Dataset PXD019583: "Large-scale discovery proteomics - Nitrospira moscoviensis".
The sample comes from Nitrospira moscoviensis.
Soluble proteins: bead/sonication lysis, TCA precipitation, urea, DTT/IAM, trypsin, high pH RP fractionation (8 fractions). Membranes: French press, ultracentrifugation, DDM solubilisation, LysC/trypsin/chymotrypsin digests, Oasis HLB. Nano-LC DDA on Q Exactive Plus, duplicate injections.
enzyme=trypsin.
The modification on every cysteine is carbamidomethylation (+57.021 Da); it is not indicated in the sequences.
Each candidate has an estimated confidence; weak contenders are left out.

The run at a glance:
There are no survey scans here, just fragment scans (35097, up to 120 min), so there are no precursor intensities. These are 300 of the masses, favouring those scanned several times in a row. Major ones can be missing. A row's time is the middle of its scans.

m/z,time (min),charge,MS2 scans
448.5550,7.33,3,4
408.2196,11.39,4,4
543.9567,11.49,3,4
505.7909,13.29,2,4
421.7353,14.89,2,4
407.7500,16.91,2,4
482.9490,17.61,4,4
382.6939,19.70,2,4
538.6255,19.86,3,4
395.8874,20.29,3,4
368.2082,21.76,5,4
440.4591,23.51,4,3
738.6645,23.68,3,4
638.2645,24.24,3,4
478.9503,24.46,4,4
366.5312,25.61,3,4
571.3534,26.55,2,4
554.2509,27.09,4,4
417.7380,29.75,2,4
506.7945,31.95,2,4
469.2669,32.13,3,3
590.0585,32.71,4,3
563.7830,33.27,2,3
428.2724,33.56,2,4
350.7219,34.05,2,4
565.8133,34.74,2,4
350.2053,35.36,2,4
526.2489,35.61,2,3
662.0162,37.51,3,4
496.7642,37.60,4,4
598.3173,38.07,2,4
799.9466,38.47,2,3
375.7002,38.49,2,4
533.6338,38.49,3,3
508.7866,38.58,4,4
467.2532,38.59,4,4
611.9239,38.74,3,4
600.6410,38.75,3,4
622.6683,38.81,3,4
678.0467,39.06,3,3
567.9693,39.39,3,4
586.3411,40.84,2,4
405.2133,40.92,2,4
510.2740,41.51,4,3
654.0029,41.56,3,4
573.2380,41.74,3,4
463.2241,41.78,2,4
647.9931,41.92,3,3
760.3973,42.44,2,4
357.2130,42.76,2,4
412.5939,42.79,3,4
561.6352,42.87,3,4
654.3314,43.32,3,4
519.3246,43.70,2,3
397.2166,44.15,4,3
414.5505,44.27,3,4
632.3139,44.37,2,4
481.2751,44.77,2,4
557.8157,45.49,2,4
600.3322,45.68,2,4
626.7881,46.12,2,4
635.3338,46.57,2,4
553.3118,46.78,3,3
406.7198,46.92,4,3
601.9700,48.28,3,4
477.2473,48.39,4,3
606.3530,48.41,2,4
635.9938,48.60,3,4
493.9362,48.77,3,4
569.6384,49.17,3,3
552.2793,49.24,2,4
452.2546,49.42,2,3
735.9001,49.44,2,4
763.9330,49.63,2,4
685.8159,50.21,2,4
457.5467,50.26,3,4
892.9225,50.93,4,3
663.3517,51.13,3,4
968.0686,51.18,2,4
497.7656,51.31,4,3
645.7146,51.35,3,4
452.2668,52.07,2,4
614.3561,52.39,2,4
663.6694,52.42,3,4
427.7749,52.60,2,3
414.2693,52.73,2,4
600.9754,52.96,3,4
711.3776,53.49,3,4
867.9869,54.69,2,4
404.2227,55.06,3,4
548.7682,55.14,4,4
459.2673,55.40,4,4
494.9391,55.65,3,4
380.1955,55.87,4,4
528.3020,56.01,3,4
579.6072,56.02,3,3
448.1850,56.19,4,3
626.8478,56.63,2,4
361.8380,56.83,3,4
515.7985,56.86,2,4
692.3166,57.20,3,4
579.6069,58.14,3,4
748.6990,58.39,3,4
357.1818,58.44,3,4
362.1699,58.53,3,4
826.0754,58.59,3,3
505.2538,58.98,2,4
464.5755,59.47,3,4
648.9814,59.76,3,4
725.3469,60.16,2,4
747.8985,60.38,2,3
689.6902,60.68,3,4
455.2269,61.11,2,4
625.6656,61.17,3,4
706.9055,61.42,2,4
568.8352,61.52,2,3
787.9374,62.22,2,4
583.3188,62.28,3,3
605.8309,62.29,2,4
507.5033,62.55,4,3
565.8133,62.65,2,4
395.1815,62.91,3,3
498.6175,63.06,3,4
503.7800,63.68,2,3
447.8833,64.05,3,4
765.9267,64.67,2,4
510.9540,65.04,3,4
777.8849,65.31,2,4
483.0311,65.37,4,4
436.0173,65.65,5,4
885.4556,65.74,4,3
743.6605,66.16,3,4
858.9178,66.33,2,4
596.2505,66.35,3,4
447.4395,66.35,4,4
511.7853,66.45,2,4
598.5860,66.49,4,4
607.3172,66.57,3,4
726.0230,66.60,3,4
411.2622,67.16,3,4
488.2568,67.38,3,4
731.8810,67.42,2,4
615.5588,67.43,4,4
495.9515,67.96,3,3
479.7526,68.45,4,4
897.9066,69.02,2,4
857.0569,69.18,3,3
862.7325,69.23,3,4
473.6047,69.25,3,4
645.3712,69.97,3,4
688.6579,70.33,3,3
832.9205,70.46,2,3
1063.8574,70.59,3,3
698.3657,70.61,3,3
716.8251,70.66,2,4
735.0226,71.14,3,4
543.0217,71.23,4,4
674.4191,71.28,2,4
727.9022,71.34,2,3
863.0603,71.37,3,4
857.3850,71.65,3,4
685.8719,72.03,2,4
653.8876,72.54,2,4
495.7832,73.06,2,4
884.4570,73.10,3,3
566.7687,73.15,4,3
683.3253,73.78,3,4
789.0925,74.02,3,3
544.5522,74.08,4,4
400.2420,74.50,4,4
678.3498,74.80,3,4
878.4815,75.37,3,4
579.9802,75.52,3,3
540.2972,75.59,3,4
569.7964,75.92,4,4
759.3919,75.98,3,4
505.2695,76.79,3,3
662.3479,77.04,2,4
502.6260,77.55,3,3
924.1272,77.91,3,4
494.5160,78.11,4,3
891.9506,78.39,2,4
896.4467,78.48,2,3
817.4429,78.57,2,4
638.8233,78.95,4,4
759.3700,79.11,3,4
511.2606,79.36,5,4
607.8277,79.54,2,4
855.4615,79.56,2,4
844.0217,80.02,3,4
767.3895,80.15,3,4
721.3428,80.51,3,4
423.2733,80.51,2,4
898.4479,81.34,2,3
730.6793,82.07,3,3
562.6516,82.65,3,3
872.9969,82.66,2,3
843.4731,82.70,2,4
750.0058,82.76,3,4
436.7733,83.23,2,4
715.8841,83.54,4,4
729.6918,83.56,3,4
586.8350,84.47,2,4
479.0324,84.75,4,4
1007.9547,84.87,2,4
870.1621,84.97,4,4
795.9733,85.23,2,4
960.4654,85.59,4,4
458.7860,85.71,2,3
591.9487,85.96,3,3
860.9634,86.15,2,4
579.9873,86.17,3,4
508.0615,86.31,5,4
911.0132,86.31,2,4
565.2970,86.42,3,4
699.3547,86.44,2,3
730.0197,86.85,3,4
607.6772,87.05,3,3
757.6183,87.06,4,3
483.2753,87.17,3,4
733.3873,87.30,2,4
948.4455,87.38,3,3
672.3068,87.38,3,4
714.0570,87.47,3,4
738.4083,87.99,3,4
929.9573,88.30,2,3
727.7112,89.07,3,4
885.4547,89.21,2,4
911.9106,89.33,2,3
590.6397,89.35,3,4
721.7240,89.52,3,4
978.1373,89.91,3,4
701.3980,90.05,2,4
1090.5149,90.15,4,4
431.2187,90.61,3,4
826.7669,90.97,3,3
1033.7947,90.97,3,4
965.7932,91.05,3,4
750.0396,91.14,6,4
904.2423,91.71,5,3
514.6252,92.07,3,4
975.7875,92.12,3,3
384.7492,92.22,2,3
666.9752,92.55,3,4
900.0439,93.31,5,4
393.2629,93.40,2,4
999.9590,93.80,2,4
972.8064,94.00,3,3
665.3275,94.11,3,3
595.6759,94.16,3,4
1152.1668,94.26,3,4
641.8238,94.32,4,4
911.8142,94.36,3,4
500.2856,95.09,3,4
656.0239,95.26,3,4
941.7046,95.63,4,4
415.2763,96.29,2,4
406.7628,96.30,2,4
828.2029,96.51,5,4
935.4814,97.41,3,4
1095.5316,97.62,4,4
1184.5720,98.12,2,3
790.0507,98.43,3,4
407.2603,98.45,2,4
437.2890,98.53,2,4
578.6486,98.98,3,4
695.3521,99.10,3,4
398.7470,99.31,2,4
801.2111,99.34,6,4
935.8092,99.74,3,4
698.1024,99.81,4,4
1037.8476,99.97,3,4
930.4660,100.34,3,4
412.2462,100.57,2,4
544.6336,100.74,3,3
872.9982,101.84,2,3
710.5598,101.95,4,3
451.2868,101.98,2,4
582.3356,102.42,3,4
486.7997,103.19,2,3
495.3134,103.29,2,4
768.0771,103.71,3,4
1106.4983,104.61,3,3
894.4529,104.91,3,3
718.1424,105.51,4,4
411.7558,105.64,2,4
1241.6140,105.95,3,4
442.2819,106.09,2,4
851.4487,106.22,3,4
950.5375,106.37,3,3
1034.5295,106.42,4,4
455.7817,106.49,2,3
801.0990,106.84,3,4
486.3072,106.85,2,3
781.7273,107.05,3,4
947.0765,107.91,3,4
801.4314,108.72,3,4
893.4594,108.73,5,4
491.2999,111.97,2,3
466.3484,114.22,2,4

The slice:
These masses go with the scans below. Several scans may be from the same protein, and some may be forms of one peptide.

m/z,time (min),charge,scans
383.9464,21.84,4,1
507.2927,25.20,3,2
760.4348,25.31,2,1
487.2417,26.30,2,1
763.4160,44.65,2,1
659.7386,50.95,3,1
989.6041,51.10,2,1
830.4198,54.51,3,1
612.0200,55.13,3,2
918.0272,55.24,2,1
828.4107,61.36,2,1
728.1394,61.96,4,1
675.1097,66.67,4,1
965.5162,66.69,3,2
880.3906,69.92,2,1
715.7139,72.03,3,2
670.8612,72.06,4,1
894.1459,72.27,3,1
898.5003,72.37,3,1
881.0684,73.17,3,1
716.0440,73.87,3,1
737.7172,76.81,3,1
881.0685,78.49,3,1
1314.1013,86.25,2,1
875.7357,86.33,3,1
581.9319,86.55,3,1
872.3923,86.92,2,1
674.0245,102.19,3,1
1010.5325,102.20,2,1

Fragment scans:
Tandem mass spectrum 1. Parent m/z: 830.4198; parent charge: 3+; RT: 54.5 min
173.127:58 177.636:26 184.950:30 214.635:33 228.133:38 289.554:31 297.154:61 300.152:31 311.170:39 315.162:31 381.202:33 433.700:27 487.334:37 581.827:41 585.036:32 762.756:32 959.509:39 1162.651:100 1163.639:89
Fragment annotation: 228.133 [b3]; 297.154 [b4-H2O]; 315.162 [b4]; 581.827 [y10 2+]; 1162.651 [y10]
Peptide call: AGVSICIDNM[Oxidation]HIPTKKEDFIGK (weak, 60%)
Source protein: DNA-directed RNA polymerase subunit beta' (rpoC, A0A0K2G9J9), if the peptide is right

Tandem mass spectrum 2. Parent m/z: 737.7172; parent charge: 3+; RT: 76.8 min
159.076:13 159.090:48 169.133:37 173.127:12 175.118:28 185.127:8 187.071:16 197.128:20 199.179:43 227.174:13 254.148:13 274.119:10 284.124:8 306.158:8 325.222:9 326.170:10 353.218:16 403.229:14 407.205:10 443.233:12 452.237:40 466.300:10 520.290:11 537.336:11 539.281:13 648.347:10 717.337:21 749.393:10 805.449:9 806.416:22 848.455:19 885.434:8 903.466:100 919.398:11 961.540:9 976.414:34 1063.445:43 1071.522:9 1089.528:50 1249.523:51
Fragment annotation: 159.076 [a2]; 169.133 [int PV-CO]; 175.118 [y1]; 185.127 [int IA]; 187.071 [b2]; 197.128 [int PV]; 254.148 [int PVG]; 284.124 [b3]; 306.158 [y2]; 326.170 [int EPV]; 353.218 [int PVGV]; 407.205 [y3]; 443.233 [y8-H2O 2+]; 452.237 [y8 2+]; 466.300 [int PVGVI]; 520.290 [y4]; 537.336 [int PVGVIA]; 539.281 [b6]; 648.347 [y5]; 749.393 [y6]; 806.416 [y7]; 903.466 [y8]; 1071.522 [y10-H2O]; 1089.528 [y10]
Peptide call: GEPVGVIAAQSIGEPGTQLTMR (very strong, 99%)
Source protein: DNA-directed RNA polymerase subunit beta' (rpoC, A0A0K2G9J9)

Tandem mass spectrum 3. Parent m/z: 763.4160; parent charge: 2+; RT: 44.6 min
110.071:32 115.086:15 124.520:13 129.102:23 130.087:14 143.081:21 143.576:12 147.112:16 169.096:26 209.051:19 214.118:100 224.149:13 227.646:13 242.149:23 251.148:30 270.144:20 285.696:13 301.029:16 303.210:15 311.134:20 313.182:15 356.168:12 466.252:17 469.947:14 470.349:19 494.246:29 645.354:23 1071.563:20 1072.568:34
Fragment annotation: 115.086 [a2]; 129.102 [y1-H2O]; 130.087 [y1-NH3]; 143.081 [b2]; 147.112 [y1]; 214.118 [b3]; 645.354 [y6]
Peptide call: AAALQAQQVAQEAVK (strong, 90%)
Source protein: DUF4398 domain-containing protein (NITMOv2_0279, A0A0K2G6Y9)

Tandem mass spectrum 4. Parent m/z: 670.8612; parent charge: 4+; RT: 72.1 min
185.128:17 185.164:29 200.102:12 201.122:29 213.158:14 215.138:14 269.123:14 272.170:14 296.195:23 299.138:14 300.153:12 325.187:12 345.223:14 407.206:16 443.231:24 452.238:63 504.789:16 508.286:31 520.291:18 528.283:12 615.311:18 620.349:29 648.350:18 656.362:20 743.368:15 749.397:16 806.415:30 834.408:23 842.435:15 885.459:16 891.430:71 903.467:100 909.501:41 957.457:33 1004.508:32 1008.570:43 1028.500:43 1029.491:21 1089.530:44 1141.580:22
Compared with scan 2, this peptide measures about 469.29 Da heavier. Recurring here: that scan's y3, y4, y5, y6, y7, y8, y8 2+ and y10. Moved by the same mass: that scan's b2 to 656.362 (b6 here), b6 to 1008.570 (b10 here).
Fragment annotation: 185.128 [int IA]; 185.164 [a2]; 200.102 [int AQ]; 201.122 [int SI]; 213.158 [b2]; 215.138 [int LT]; 300.153 [int IGE]; 407.206 [y3]; 443.231 [y8-H2O 2+]; 452.238 [y8 2+]; 504.789 [b10 2+]; 520.291 [y4]; 648.350 [y5]; 656.362 [b6]; 749.397 [y6]; 806.415 [y7]; 885.459 [y8-H2O]; 903.467 [y8]; 909.501 [b9]; 1008.570 [b10]; 1089.530 [y10]
Peptide call: LVEKGEPVGVIAAQSIGEPGTQLTMR (strong, 90%)
Source protein: DNA-directed RNA polymerase subunit beta' (rpoC, A0A0K2G9J9)
Probably co-isolated: LGLQHAPESALGYYYLGR/3 at m/z 670.01, with 345.223 [y3]; 508.286 [y4]; 620.349 [b6]; 834.408 [y6]; 891.430 [y7]; 1004.508 [b10]

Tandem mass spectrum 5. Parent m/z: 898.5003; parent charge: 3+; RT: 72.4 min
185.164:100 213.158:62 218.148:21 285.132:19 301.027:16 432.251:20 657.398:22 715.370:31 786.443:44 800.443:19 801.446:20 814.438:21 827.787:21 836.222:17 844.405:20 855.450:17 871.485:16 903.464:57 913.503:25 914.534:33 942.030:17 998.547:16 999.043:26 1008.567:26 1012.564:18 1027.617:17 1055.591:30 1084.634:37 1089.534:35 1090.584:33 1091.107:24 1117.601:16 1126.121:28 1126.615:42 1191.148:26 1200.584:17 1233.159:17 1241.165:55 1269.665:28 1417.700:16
Fragment annotation: 185.164 [a2]; 213.158 [b2]; 657.398 [y6]; 786.443 [y7]; 914.534 [y8]; 998.547 [y18 2+]; 999.043 [y18 2+ isotope]; 1027.617 [y9]; 1084.634 [y10]; 1117.601 [y21-NH3 2+]; 1126.121 [y21 2+]; 1126.615 [y21 2+ isotope]; 1241.165 [y23 2+]
Peptide call: VLTEAAINGREDNLLGLKENVIVGR (strong, 90%)
Source protein: DNA-directed RNA polymerase subunit beta' (rpoC, A0A0K2G9J9)

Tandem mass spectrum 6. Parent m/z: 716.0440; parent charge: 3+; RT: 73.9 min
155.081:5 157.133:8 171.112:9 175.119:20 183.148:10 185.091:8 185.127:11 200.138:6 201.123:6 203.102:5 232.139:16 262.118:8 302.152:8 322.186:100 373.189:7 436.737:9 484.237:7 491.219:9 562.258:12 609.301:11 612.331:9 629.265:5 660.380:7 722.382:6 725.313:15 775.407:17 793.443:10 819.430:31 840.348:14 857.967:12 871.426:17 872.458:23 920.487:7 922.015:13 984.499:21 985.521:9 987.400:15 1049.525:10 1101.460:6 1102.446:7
Fragment annotation: 171.112 [b2]; 175.119 [y1]; 185.091 [int PS]; 200.138 [int AK]; 302.152 [b3]; 322.186 [y2]; 373.189 [b4]; 484.237 [int PSGEI]; 491.219 [y4-NH3]; 609.301 [y5]; 722.382 [y6]; 819.430 [y7]; 871.426 [b9]; 920.487 [y8]; 984.499 [b10]; 1049.525 [y9]
Peptide call: GLMAKPSGEIIETPITAN[Deamidated]FR (very strong, 99%)
Source protein: DNA-directed RNA polymerase subunit beta' (rpoC, A0A0K2G9J9)

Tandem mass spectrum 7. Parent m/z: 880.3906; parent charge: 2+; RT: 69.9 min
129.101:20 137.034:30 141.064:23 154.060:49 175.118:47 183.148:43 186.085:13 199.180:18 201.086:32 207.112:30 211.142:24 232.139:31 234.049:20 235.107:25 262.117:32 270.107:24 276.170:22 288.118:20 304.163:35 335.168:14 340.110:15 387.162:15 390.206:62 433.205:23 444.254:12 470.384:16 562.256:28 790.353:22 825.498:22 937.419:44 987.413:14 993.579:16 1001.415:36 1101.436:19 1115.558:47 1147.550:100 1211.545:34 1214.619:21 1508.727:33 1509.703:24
Fragment annotation: 175.118 [y1]; 201.086 [b2]; 270.107 [b3-H2O]; 288.118 [b3]; 390.206 [y4]; 937.419 [y9-CH4SO]; 1001.415 [y9]; 1147.550 [y11-CH4SO]; 1211.545 [y11]
Peptide call: AESFNPIFMM[Oxidation]ADSGAR (weak, 50%); AESFNPIFM[Oxidation]MADSGAR (weak, 40%)
These differ only in where the modification sits.
Source protein: DNA-directed RNA polymerase subunit beta' (rpoC, A0A0K2G9J9)

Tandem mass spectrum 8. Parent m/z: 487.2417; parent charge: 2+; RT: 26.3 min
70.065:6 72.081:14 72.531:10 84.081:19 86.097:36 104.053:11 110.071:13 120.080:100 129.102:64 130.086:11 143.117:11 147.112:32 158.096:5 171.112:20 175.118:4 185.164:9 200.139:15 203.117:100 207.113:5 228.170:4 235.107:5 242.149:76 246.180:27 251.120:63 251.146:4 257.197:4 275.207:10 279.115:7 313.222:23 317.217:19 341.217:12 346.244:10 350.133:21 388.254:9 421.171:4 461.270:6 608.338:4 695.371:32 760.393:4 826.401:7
Fragment annotation: 84.081 [imm K-NH3]; 104.053 [imm M]; 120.080 [imm F]; 129.102 [y1-H2O]; 130.086 [y1-NH3]; 147.112 [y1]; 251.120 [a2]; 257.197 [y2-H2O]; 275.207 [y2]; 279.115 [b2]; 346.244 [y3]; 350.133 [int SFD]; 421.171 [int SFDA]; 461.270 [y4]; 608.338 [y5]; 695.371 [y6]
Peptide call: FMSFDAKK (very strong, 99%)
Source protein: DNA-directed RNA polymerase subunit beta' (rpoC, A0A0K2G9J9)

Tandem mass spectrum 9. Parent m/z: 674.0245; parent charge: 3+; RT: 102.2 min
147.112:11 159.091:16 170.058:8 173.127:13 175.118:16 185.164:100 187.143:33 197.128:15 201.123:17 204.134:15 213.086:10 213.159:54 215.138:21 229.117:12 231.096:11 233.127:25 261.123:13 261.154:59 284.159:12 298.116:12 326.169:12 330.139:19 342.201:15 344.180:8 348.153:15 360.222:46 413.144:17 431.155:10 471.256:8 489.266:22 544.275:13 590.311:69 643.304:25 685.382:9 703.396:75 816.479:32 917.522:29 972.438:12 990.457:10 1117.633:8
Fragment annotation: 147.112 [y1]; 159.091 [imm W]; 173.127 [int SL-CO]; 185.164 [a2]; 187.143 [int LT-CO]; 197.128 [int LT-H2O]; 201.123 [int SL]; 204.134 [y2]; 213.086 [int DP]; 213.159 [b2]; 215.138 [int LT]; 229.117 [int VE]; 231.096 [int TE]; 233.127 [int PY-CO]; 261.123 [int PY]; 261.154 [y3]; 326.169 [int LTE-H2O]; 342.201 [b3]; 344.180 [int LTE]; 348.153 [int PYS]; 360.222 [y4]; 413.144 [int EWD-H2O]; 431.155 [int EWD]; 471.256 [y5-H2O]; 489.266 [y5]; 590.311 [y6]; 643.304 [b5]; 685.382 [y7-H2O]; 703.396 [y7]; 816.479 [y8]; 917.522 [y9]; 972.438 [b8-H2O]; 990.457 [b8]; 1117.633 [y11]
Peptide call: LVEWDPYSLTILTEVGGK (very strong, 99%)
Source protein: DNA-directed RNA polymerase subunit beta' (rpoC, A0A0K2G9J9)

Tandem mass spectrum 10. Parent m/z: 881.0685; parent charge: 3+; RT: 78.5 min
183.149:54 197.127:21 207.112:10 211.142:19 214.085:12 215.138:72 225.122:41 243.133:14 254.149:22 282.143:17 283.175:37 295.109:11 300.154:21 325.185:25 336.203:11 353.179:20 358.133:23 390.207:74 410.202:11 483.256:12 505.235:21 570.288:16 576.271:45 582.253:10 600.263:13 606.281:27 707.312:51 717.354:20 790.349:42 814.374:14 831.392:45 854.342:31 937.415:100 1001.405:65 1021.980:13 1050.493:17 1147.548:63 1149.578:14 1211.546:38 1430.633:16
Fragment annotation: 183.149 [int PI-CO]; 211.142 [int PI]; 215.138 [a2]; 225.122 [b2-H2O]; 243.133 [b2]; 282.143 [b3-H2O]; 283.175 [int PGK]; 295.109 [int FM[Oxidation]]; 300.154 [b3]; 325.185 [int NPI]; 353.179 [b4-H2O]; 390.207 [y4]; 410.202 [b5-H2O]; 483.256 [int PGKAE]; 505.235 [y5]; 570.288 [int PGKAES]; 576.271 [y6]; 582.253 [b7-H2O]; 600.263 [b7]; 606.281 [y11 2+]; 707.312 [y7]; 790.349 [y8-CH4SO]; 854.342 [y8]; 937.415 [y9-CH4SO]; 1001.405 [y9]; 1050.493 [y10-CH4SO]; 1147.548 [y11-CH4SO]; 1211.546 [y11]; 1430.633 [b15]
Peptide call: ELGAGGDPGKAESFNPIFM[Oxidation]MADSGAR (strong, 90%)
Source protein: DNA-directed RNA polymerase subunit beta' (rpoC, A0A0K2G9J9)

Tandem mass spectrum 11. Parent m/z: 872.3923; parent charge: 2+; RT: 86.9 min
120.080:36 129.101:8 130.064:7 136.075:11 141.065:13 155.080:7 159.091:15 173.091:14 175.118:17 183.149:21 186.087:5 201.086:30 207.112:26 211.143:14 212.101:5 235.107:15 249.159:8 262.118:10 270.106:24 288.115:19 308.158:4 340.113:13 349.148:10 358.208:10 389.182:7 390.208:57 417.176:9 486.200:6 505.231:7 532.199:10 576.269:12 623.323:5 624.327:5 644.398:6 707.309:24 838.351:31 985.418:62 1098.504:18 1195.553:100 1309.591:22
Against scan 10, this peptide measures about 897.41 Da lighter. Shared peaks include that scan's y4, y5, y6 and y7.
Fragment annotation: 120.080 [imm F]; 173.091 [a2]; 175.118 [y1]; 183.149 [int PI-CO]; 201.086 [b2]; 207.112 [int SF-CO]; 211.143 [int PI]; 212.101 [int NP]; 235.107 [int SF]; 262.118 [int FN]; 270.106 [b3-H2O]; 288.115 [b3]; 349.148 [int SFN]; 358.208 [int PIF]; 390.208 [y4]; 417.176 [b4-H2O]; 505.231 [y5]; 532.199 [b5-NH3]; 576.269 [y6]; 707.309 [y7]; 838.351 [y8]; 985.418 [y9]; 1098.504 [y10]; 1195.553 [y11]; 1309.591 [y12]
Peptide call: AESFNPIFMMADSGAR (very strong, 99%)
Source protein: DNA-directed RNA polymerase subunit beta' (rpoC, A0A0K2G9J9)

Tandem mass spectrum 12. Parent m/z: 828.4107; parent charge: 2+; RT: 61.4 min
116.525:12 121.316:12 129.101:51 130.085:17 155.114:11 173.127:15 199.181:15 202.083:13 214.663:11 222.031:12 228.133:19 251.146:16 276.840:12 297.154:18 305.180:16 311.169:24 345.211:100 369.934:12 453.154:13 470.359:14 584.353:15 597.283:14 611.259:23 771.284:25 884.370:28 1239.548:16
Fragment annotation: 129.101 [y1-H2O]; 130.085 [y1-NH3]; 228.133 [b3]; 297.154 [b4-H2O]; 345.211 [y3]
Peptide call: AGVSICIDNMHIPTK (weak, 60%)
Source protein: DNA-directed RNA polymerase subunit beta' (rpoC, A0A0K2G9J9), if the peptide is right

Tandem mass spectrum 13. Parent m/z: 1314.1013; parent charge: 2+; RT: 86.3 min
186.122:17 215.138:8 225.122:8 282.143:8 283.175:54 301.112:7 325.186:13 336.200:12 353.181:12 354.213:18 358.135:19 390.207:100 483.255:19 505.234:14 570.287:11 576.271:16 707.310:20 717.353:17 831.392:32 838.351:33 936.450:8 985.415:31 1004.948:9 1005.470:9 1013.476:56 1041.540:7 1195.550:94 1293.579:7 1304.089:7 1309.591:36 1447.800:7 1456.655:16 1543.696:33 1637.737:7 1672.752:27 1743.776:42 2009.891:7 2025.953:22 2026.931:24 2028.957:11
Fragment annotation: 186.122 [int GK]; 215.138 [a2]; 225.122 [b2-H2O]; 282.143 [b3-H2O]; 283.175 [int PGK]; 301.112 [int AGGD]; 325.186 [int NPI]; 353.181 [b4-H2O]; 354.213 [int PGKA]; 390.207 [y4]; 483.255 [int PGKAE]; 505.234 [y5]; 570.287 [int PGKAES]; 576.271 [y6]; 707.310 [y7]; 838.351 [y8]; 985.415 [y9]; 1013.476 [y19 2+]; 1195.550 [y11]; 1304.089 [precursor-H2O 2+]; 1309.591 [y12]; 1456.655 [y13]; 1543.696 [y14]; 1672.752 [y15]; 1743.776 [y16]; 2025.953 [y19]
Peptide call: ELGAGGDPGKAESFNPIFMMADSGAR at M+2 (very strong, 99%)
Source protein: DNA-directed RNA polymerase subunit beta' (rpoC, A0A0K2G9J9)

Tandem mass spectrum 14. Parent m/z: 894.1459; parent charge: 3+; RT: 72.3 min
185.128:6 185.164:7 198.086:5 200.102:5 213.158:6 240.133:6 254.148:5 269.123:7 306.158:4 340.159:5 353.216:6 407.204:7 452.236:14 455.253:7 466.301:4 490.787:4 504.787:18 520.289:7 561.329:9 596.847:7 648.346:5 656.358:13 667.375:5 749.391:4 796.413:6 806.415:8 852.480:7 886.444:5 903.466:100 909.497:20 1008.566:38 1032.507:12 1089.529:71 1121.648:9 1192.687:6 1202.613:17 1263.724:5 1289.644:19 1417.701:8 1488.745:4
Same neutral mass as scan 4, in a different charge state and at about the same time. Recurring here: that scan's y3, y4, y5, y6, y7, y8, y8 2+ and y10.
Fragment annotation: 185.128 [int IA]; 185.164 [a2]; 200.102 [int AQ]; 213.158 [b2]; 254.148 [int PVG]; 306.158 [y2]; 353.216 [int PVGV]; 407.204 [y3]; 452.236 [y8 2+]; 455.253 [b9 2+]; 466.301 [int PVGVI]; 504.787 [b10 2+]; 520.289 [y4]; 561.329 [b11 2+]; 596.847 [b12 2+]; 648.346 [y5]; 656.358 [b6]; 749.391 [y6]; 806.415 [y7]; 852.480 [b8]; 886.444 [y8-NH3]; 903.466 [y8]; 909.497 [b9]; 1008.566 [b10]; 1032.507 [y9]; 1089.529 [y10]; 1121.648 [b11]; 1192.687 [b12]; 1202.613 [y11]; 1263.724 [b13]; 1289.644 [y12]; 1417.701 [y13]; 1488.745 [y14]
Peptide call: LVEKGEPVGVIAAQSIGEPGTQLTMR (very strong, 99%)
Source protein: DNA-directed RNA polymerase subunit beta' (rpoC, A0A0K2G9J9)

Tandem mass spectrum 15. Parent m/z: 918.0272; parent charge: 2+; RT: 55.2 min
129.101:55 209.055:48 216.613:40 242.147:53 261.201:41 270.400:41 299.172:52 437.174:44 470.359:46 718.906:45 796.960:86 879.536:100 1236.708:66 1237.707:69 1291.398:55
Fragment annotation: 242.147 [b2]; 299.172 [b3]; 718.906 [y12 2+]; 796.960 [y14 2+]; 879.536 [y7]; 1236.708 [y10]; 1237.707 [y10 isotope]
Peptide call: LQGVSINDKHIEIIVR at M+1 (strong, 90%)
Source protein: DNA-directed RNA polymerase subunit beta' (rpoC, A0A0K2G9J9)

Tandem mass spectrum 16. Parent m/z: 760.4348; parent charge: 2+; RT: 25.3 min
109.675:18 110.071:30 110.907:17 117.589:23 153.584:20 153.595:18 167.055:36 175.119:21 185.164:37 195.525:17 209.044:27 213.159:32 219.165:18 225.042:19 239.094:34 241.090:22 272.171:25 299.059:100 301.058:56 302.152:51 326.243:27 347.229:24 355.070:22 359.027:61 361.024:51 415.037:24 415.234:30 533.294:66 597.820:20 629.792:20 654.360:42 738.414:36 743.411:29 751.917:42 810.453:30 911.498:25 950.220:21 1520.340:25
Fragment annotation: 110.071 [imm H]; 175.119 [y1]; 185.164 [a2]; 213.159 [b2]; 272.171 [y2]; 326.243 [b3]; 533.294 [y9 2+]; 597.820 [y10 2+]; 654.360 [y11 2+]; 751.917 [precursor-NH3 2+]; 810.453 [y7-NH3]; 911.498 [y8-NH3]
Peptide call: VIIEHTGQTLRPR (strong, 90%)
Source protein: DNA-directed RNA polymerase subunit beta' (rpoC, A0A0K2G9J9)

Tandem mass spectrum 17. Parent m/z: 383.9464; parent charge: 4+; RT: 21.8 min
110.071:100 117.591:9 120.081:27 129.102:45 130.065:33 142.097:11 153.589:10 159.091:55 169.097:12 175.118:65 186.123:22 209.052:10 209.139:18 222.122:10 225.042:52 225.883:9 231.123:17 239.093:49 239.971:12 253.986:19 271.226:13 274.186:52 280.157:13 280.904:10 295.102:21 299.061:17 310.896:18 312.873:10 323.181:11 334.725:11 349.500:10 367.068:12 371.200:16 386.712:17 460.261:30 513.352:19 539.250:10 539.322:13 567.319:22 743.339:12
Fragment annotation: 110.071 [imm H]; 159.091 [imm W]; 169.097 [b2-NH3]; 175.118 [y1]; 186.123 [b2]; 222.122 [y3-NH3 2+]; 274.186 [y2]; 323.181 [b3]; 386.712 [b7 2+]; 460.261 [y3]; 743.339 [y6-H2O]
Peptide call: GKHVNVHEGDWVR (very strong, 99%)
Source protein: DNA-directed RNA polymerase subunit beta' (rpoC, A0A0K2G9J9)

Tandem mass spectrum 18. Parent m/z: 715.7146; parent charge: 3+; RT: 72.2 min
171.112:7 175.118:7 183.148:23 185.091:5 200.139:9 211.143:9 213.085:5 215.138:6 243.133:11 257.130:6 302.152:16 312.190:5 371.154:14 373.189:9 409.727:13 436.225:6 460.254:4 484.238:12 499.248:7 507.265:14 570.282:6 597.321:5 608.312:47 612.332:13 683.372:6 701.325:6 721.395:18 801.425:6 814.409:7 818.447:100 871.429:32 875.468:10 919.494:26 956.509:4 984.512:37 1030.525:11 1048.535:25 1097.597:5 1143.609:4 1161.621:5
Against scan 6, this peptide measures about 0.99 Da lighter. The peaks in common include scan 6's b2, b3, b4, b9, b10 and y1. Moved by the same mass: that scan's y5 to 608.312, y6 to 721.395, y7 to 818.447, y8 to 919.494, y9 to 1048.535.
Fragment annotation: 171.112 [b2]; 175.118 [y1]; 183.148 [int PI-CO]; 185.091 [int PS]; 200.139 [int AK]; 211.143 [int PI]; 215.138 [int IT]; 243.133 [int EI]; 302.152 [b3]; 312.190 [int TPI]; 371.154 [int PSGE]; 373.189 [b4]; 409.727 [y7 2+]; 436.225 [y3]; 460.254 [y8 2+]; 484.238 [int PSGEI]; 507.265 [y4]; 597.321 [int PSGEII]; 608.312 [y5]; 721.395 [y6]; 801.425 [y7-NH3]; 814.409 [y15-NH3 2+]; 818.447 [y7]; 871.429 [b9]; 919.494 [y8]; 984.512 [b10]; 1030.525 [y9-H2O]; 1048.535 [y9]; 1097.597 [b11]; 1143.609 [y10-H2O]; 1161.621 [y10]
Peptide call: GLMAKPSGEIIETPITANFR (very strong, 99%)
Source protein: DNA-directed RNA polymerase subunit beta' (rpoC, A0A0K2G9J9)

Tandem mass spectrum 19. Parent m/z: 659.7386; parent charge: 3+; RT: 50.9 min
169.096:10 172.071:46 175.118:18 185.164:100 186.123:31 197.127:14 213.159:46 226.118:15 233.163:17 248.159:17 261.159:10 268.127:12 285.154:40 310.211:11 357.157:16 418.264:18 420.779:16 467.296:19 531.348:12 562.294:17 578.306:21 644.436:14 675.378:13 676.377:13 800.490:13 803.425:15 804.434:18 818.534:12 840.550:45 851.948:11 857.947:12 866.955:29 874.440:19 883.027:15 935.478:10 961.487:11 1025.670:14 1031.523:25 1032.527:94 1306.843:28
Fragment annotation: 185.164 [a2]; 213.159 [b2]; 248.159 [y2]; 310.211 [int PVL]; 418.264 [y4]; 420.779 [y8 2+]; 467.296 [int PALGK]; 531.348 [y5]; 644.436 [y6]; 840.550 [y8]; 883.027 [y18 2+]; 1025.670 [y10]; 1306.843 [y13]
Peptide call: VLESGGKPALGKPVLLGITK (strong, 90%)
Source protein: DNA-directed RNA polymerase subunit beta' (rpoC, A0A0K2G9J9)
Probably co-isolated: NGLPMQIASAASR/2 at m/z 658.34, with 172.071 [b2]; 175.118 [y1]; 285.154 [b3]; 562.294 [y6]; 675.378 [y7]; 1031.523 [y10]

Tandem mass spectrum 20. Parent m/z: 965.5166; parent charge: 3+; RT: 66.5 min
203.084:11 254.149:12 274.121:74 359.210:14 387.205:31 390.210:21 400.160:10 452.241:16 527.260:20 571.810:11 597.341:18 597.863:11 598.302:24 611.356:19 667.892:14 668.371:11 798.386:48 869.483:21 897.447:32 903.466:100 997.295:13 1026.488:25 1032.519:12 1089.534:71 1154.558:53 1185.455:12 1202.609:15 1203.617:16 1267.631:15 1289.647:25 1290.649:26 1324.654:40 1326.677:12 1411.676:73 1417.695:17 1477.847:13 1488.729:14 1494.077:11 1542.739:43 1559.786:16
Fragment annotation: 254.149 [int PVG]; 452.241 [y8 2+]; 611.356 [b12 2+]; 667.892 [b13 2+]; 869.483 [b8]; 903.466 [y8]; 1032.519 [y9]; 1089.534 [y10]; 1202.609 [y11]; 1203.617 [y11 isotope]; 1289.647 [y12]; 1290.649 [y12 isotope]; 1417.695 [y13]; 1488.729 [y14]; 1542.739 [y15-NH3]; 1559.786 [y15]
Peptide call: GRLVEKGEPVGVIAAQSIGEPGTQLTMR at M+1 (strong, 90%)
Source protein: DNA-directed RNA polymerase subunit beta' (rpoC, A0A0K2G9J9)

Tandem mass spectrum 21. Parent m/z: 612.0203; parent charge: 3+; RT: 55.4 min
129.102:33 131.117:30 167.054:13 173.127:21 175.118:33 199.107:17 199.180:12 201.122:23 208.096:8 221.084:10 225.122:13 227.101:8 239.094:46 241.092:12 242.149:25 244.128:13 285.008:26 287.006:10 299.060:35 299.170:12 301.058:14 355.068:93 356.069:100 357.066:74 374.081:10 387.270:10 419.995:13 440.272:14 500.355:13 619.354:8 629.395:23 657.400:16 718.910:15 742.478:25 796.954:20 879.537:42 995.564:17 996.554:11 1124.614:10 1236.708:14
Fragment annotation: 175.118 [y1]; 225.122 [b2-NH3]; 242.149 [b2]; 244.128 [int GVS]; 299.170 [b3]; 387.270 [y3]; 440.272 [y7 2+]; 500.355 [y4]; 629.395 [y5]; 718.910 [y12 2+]; 742.478 [y6]; 796.954 [y14 2+]; 879.537 [y7]; 1236.708 [y10]
Peptide call: LQGVSINDKHIEIIVR (very strong, 99%)
Source protein: DNA-directed RNA polymerase subunit beta' (rpoC, A0A0K2G9J9)

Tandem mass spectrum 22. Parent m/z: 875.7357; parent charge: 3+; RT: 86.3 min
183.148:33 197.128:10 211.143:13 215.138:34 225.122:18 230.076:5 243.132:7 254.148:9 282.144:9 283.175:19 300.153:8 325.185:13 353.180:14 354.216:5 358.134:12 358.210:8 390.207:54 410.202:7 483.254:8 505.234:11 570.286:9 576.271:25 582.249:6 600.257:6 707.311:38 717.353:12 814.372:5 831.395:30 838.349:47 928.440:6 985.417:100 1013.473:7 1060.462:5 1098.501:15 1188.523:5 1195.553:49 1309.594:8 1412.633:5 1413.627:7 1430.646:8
Against scan 10, the neutral mass is about 16.00 Da lighter. Shared peaks include scan 10's b2, b3, b7, b15, y4, y5, y6 and y7. Shifted by that mass: scan 10's y8 to 838.349, y9 to 985.417, y11 to 1195.553.
Fragment annotation: 183.148 [int PI-CO]; 211.143 [int PI]; 215.138 [a2]; 225.122 [b2-H2O]; 230.076 [int GGD]; 243.132 [b2]; 282.144 [b3-H2O]; 283.175 [int PGK]; 300.153 [b3]; 325.185 [int NPI]; 353.180 [b4-H2O]; 358.210 [int PIF]; 390.207 [y4]; 410.202 [b5-H2O]; 483.254 [int PGKAE]; 505.234 [y5]; 570.286 [int PGKAES]; 576.271 [y6]; 582.249 [b7-H2O]; 600.257 [b7]; 707.311 [y7]; 838.349 [y8]; 985.417 [y9]; 1013.473 [y19 2+]; 1098.501 [y10]; 1195.553 [y11]; 1309.594 [y12]; 1412.633 [b15-H2O]; 1413.627 [b15-NH3]; 1430.646 [b15]
Peptide call: ELGAGGDPGKAESFNPIFMMADSGAR (strong, 90%)
Source protein: DNA-directed RNA polymerase subunit beta' (rpoC, A0A0K2G9J9)

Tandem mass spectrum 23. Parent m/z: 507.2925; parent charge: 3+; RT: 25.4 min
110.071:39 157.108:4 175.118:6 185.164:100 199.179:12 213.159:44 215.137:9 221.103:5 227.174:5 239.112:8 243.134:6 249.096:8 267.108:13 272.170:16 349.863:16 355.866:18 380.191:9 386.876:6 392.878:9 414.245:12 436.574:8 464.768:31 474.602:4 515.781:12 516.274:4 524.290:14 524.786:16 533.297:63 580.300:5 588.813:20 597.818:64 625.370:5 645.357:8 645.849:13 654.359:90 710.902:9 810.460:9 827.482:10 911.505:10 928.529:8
The same neutral mass as scan 16, at another charge and at about the same time. Recurring here: that scan's b2, y1, y2, y9 2+, y10 2+ and y11 2+.
Fragment annotation: 110.071 [imm H]; 157.108 [y1-H2O]; 175.118 [y1]; 185.164 [a2]; 199.179 [int II-CO]; 213.159 [b2]; 215.137 [int TL]; 221.103 [int HT-H2O]; 227.174 [int II]; 239.112 [int HT]; 243.134 [int IE]; 249.096 [int EH-H2O]; 267.108 [int EH]; 272.170 [y2]; 380.191 [int IEH]; 414.245 [y7 2+]; 436.574 [y11 3+]; 464.768 [y8 2+]; 524.290 [y9-H2O 2+]; 524.786 [y9-NH3 2+]; 533.297 [y9 2+]; 588.813 [y10-H2O 2+]; 597.818 [y10 2+]; 625.370 [y5-NH3]; 645.357 [y11-H2O 2+]; 645.849 [y11-NH3 2+]; 654.359 [y11 2+]; 710.902 [y12 2+]; 810.460 [y7-NH3]; 827.482 [y7]; 911.505 [y8-NH3]; 928.529 [y8]
Peptide call: VIIEHTGQTLRPR (very strong, 99%)
Source protein: DNA-directed RNA polymerase subunit beta' (rpoC, A0A0K2G9J9)

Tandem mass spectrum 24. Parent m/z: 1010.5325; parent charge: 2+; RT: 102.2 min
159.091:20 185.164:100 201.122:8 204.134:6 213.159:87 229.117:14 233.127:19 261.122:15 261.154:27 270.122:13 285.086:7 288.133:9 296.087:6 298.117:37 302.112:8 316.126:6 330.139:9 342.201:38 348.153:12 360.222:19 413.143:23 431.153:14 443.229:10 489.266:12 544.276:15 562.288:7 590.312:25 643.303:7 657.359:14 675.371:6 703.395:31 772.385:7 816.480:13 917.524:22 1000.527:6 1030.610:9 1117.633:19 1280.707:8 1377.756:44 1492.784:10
The same neutral mass as scan 9, at another charge and at about the same time. Shared peaks include scan 9's y3, y4, y5, y6, y7, y8, y9 and y11.
Fragment annotation: 159.091 [imm W]; 185.164 [a2]; 201.122 [int SL]; 204.134 [y2]; 213.159 [b2]; 229.117 [int VE]; 233.127 [int PY-CO]; 261.122 [int PY]; 261.154 [y3]; 288.133 [int EW-CO]; 298.117 [int EW-H2O]; 302.112 [int WD]; 316.126 [int EW]; 342.201 [b3]; 348.153 [int PYS]; 360.222 [y4]; 413.143 [int EWD-H2O]; 431.153 [int EWD]; 489.266 [y5]; 562.288 [int PYSLT]; 590.312 [y6]; 643.303 [b5]; 675.371 [int PYSLTI]; 703.395 [y7]; 816.480 [y8]; 917.524 [y9]; 1030.610 [y10]; 1117.633 [y11]; 1280.707 [y12]; 1377.756 [y13]; 1492.784 [y14]
Peptide call: LVEWDPYSLTILTEVGGK (very strong, 99%)
Source protein: DNA-directed RNA polymerase subunit beta' (rpoC, A0A0K2G9J9)

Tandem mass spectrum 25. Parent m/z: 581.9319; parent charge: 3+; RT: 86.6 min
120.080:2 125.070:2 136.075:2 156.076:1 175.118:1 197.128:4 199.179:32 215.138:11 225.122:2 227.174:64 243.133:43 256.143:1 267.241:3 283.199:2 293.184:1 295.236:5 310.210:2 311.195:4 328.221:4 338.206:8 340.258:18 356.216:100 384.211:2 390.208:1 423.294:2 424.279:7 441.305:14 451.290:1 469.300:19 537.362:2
Fragment annotation: 120.080 [imm F]; 175.118 [y1]; 390.208 [y4]
Peptide call: AESFNPIFMMADSGAR (weak, 60%)
Source protein: DNA-directed RNA polymerase subunit beta' (rpoC, A0A0K2G9J9), if the peptide is right

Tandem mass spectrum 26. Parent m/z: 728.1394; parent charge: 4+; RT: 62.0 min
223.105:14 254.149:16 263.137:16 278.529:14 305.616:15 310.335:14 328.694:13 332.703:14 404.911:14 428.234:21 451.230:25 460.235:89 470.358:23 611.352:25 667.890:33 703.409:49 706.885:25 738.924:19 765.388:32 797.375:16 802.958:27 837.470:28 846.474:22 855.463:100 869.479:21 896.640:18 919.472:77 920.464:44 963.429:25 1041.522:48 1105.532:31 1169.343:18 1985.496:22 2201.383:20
Fragment annotation: 254.149 [int PVG]; 428.234 [y8-CH4SO 2+]; 451.230 [y8-H2O 2+]; 460.235 [y8 2+]; 611.352 [b12 2+]; 667.890 [b13 2+]; 703.409 [b14 2+]; 738.924 [b15 2+]; 765.388 [y6]; 802.958 [b16 2+]; 837.470 [b17-H2O 2+]; 846.474 [b17 2+]; 855.463 [y8-CH4SO]; 869.479 [b8]; 919.472 [y8]; 1041.522 [y10-CH4SO]; 1105.532 [y10]
Peptide call: GRLVEKGEPVGVIAAQSIGEPGTQLTM[Oxidation]R (strong, 90%)
Source protein: DNA-directed RNA polymerase subunit beta' (rpoC, A0A0K2G9J9)

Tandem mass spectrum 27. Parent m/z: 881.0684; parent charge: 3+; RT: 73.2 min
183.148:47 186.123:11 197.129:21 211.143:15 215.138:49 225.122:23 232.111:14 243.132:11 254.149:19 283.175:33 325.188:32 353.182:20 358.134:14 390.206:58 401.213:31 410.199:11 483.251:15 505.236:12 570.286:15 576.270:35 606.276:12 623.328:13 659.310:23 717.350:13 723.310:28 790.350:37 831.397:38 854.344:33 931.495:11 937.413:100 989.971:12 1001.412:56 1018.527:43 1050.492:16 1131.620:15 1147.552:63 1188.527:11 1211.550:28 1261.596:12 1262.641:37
Same precursor as scan 10, but 5 min earlier. A modification may sit on another residue here, which would move the fragments between the two sites. The peaks in common include scan 10's b2, y4, y5, y6, y8, y9, y11 and y11 2+.
Fragment annotation: 215.138 [a2]; 225.122 [b2-H2O]; 243.132 [b2]; 283.175 [int PGK]; 325.188 [int NPI]; 353.182 [b4-H2O]; 390.206 [y4]; 410.199 [b5-H2O]; 483.251 [int PGKAE]; 505.236 [y5]; 570.286 [int PGKAES]; 576.270 [y6]; 606.276 [y11 2+]; 659.310 [y7-CH4SO]; 723.310 [y7]; 790.350 [y8-CH4SO]; 854.344 [y8]; 937.413 [y9-CH4SO]; 1001.412 [y9]; 1050.492 [y10-CH4SO]; 1147.552 [y11-CH4SO]; 1211.550 [y11]; 1261.596 [y12-CH4SO]
Peptide call: ELGAGGDPGKAESFNPIFMM[Oxidation]ADSGAR (strong, 85%)
Source protein: DNA-directed RNA polymerase subunit beta' (rpoC, A0A0K2G9J9)

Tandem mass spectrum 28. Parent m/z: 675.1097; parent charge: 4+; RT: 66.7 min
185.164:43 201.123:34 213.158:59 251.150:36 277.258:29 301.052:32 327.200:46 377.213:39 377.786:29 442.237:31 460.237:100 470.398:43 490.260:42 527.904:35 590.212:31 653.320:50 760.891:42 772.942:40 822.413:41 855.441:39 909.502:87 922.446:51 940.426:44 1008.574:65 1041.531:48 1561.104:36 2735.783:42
Fragment annotation: 185.164 [a2]; 213.158 [b2]; 377.213 [b7 2+]; 460.237 [y8 2+]; 653.320 [y12 2+]; 822.413 [y7]; 909.502 [b9]; 1008.574 [b10]; 1041.531 [y10-CH4SO]
Peptide call: LVEKGEPVGVIAAQSIGEPGTQLTM[Oxidation]R at M+1 (strong, 90%)
Source protein: DNA-directed RNA polymerase subunit beta' (rpoC, A0A0K2G9J9)

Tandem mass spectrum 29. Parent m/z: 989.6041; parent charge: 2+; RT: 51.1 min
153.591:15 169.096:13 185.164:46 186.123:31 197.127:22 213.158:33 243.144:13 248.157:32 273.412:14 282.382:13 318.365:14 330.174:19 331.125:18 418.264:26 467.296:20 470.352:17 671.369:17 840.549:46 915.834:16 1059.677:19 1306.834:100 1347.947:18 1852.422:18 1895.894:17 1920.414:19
Fragment annotation: 169.096 [int PA]; 185.164 [a2]; 186.123 [int GK]; 197.127 [int PV]; 213.158 [b2]; 243.144 [int GGK]; 248.157 [y2]; 330.174 [int SGGK]; 331.125 [int ESGG]; 418.264 [y4]; 467.296 [int PALGK]; 671.369 [b7]; 840.549 [y8]; 1306.834 [y13]
Peptide call: VLESGGKPALGKPVLLGITK at M+1 (strong, 90%)
Source protein: DNA-directed RNA polymerase subunit beta' (rpoC, A0A0K2G9J9)

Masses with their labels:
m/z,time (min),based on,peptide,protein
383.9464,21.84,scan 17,GKHVNVHEGDWVR,rpoC
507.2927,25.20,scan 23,VIIEHTGQTLRPR,rpoC
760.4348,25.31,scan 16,VIIEHTGQTLRPR,rpoC
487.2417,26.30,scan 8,FMSFDAKK,rpoC
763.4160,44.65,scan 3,AAALQAQQVAQEAVK,DUF4398 domain-containing protein (A0A0K2G6Y9)
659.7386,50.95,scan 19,VLESGGKPALGKPVLLGITK,rpoC
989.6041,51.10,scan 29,VLESGGKPALGKPVLLGITK at M+1,rpoC
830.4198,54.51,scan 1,AGVSICIDNM[Oxidation]HIPTKKEDFIGK (uncertain),"rpoC, if the peptide is right"
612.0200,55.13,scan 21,LQGVSINDKHIEIIVR,rpoC
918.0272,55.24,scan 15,LQGVSINDKHIEIIVR at M+1,rpoC
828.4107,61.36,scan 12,AGVSICIDNMHIPTK (uncertain),"rpoC, if the peptide is right"
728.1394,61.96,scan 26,GRLVEKGEPVGVIAAQSIGEPGTQLTM[Oxidation]R,rpoC
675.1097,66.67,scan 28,LVEKGEPVGVIAAQSIGEPGTQLTM[Oxidation]R at M+1,rpoC
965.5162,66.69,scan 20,GRLVEKGEPVGVIAAQSIGEPGTQLTMR at M+1,rpoC
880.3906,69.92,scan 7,AESFNPIFMM[Oxidation]ADSGAR (site uncertain),rpoC
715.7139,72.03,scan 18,GLMAKPSGEIIETPITANFR,rpoC
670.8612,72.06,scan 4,LVEKGEPVGVIAAQSIGEPGTQLTMR,rpoC
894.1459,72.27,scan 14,LVEKGEPVGVIAAQSIGEPGTQLTMR,rpoC
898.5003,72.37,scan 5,VLTEAAINGREDNLLGLKENVIVGR,rpoC
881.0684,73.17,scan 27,ELGAGGDPGKAESFNPIFMM[Oxidation]ADSGAR,rpoC
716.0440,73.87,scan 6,GLMAKPSGEIIETPITAN[Deamidated]FR,rpoC
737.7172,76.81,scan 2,GEPVGVIAAQSIGEPGTQLTMR,rpoC
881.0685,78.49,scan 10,ELGAGGDPGKAESFNPIFM[Oxidation]MADSGAR,rpoC
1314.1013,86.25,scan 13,ELGAGGDPGKAESFNPIFMMADSGAR at M+2,rpoC
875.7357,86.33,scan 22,ELGAGGDPGKAESFNPIFMMADSGAR,rpoC
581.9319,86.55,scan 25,AESFNPIFMMADSGAR (uncertain),"rpoC, if the peptide is right"
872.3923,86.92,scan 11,AESFNPIFMMADSGAR,rpoC
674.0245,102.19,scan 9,LVEWDPYSLTILTEVGGK,rpoC
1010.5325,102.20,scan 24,LVEWDPYSLTILTEVGGK,rpoC

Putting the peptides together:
- Scans 2, 4, 5, 6, 7, 8, 9, 10, 11, 13, 14, 15, 16, 17, 18, 19, 20, 21, 22, 23, 24, 26, 27, 28 and 29: 13 peptides of DNA-directed RNA polymerase subunit beta' (rpoC, A0A0K2G9J9). These scans cover residues 688-713, 727-746, 888-915, 942-949, 1011-1028, 1054-1066, 1182-1194, 1232-1247, 1281-1300 and 1320-1344 of its 1395 residues. Scans 1, 12 and 25 may belong here too.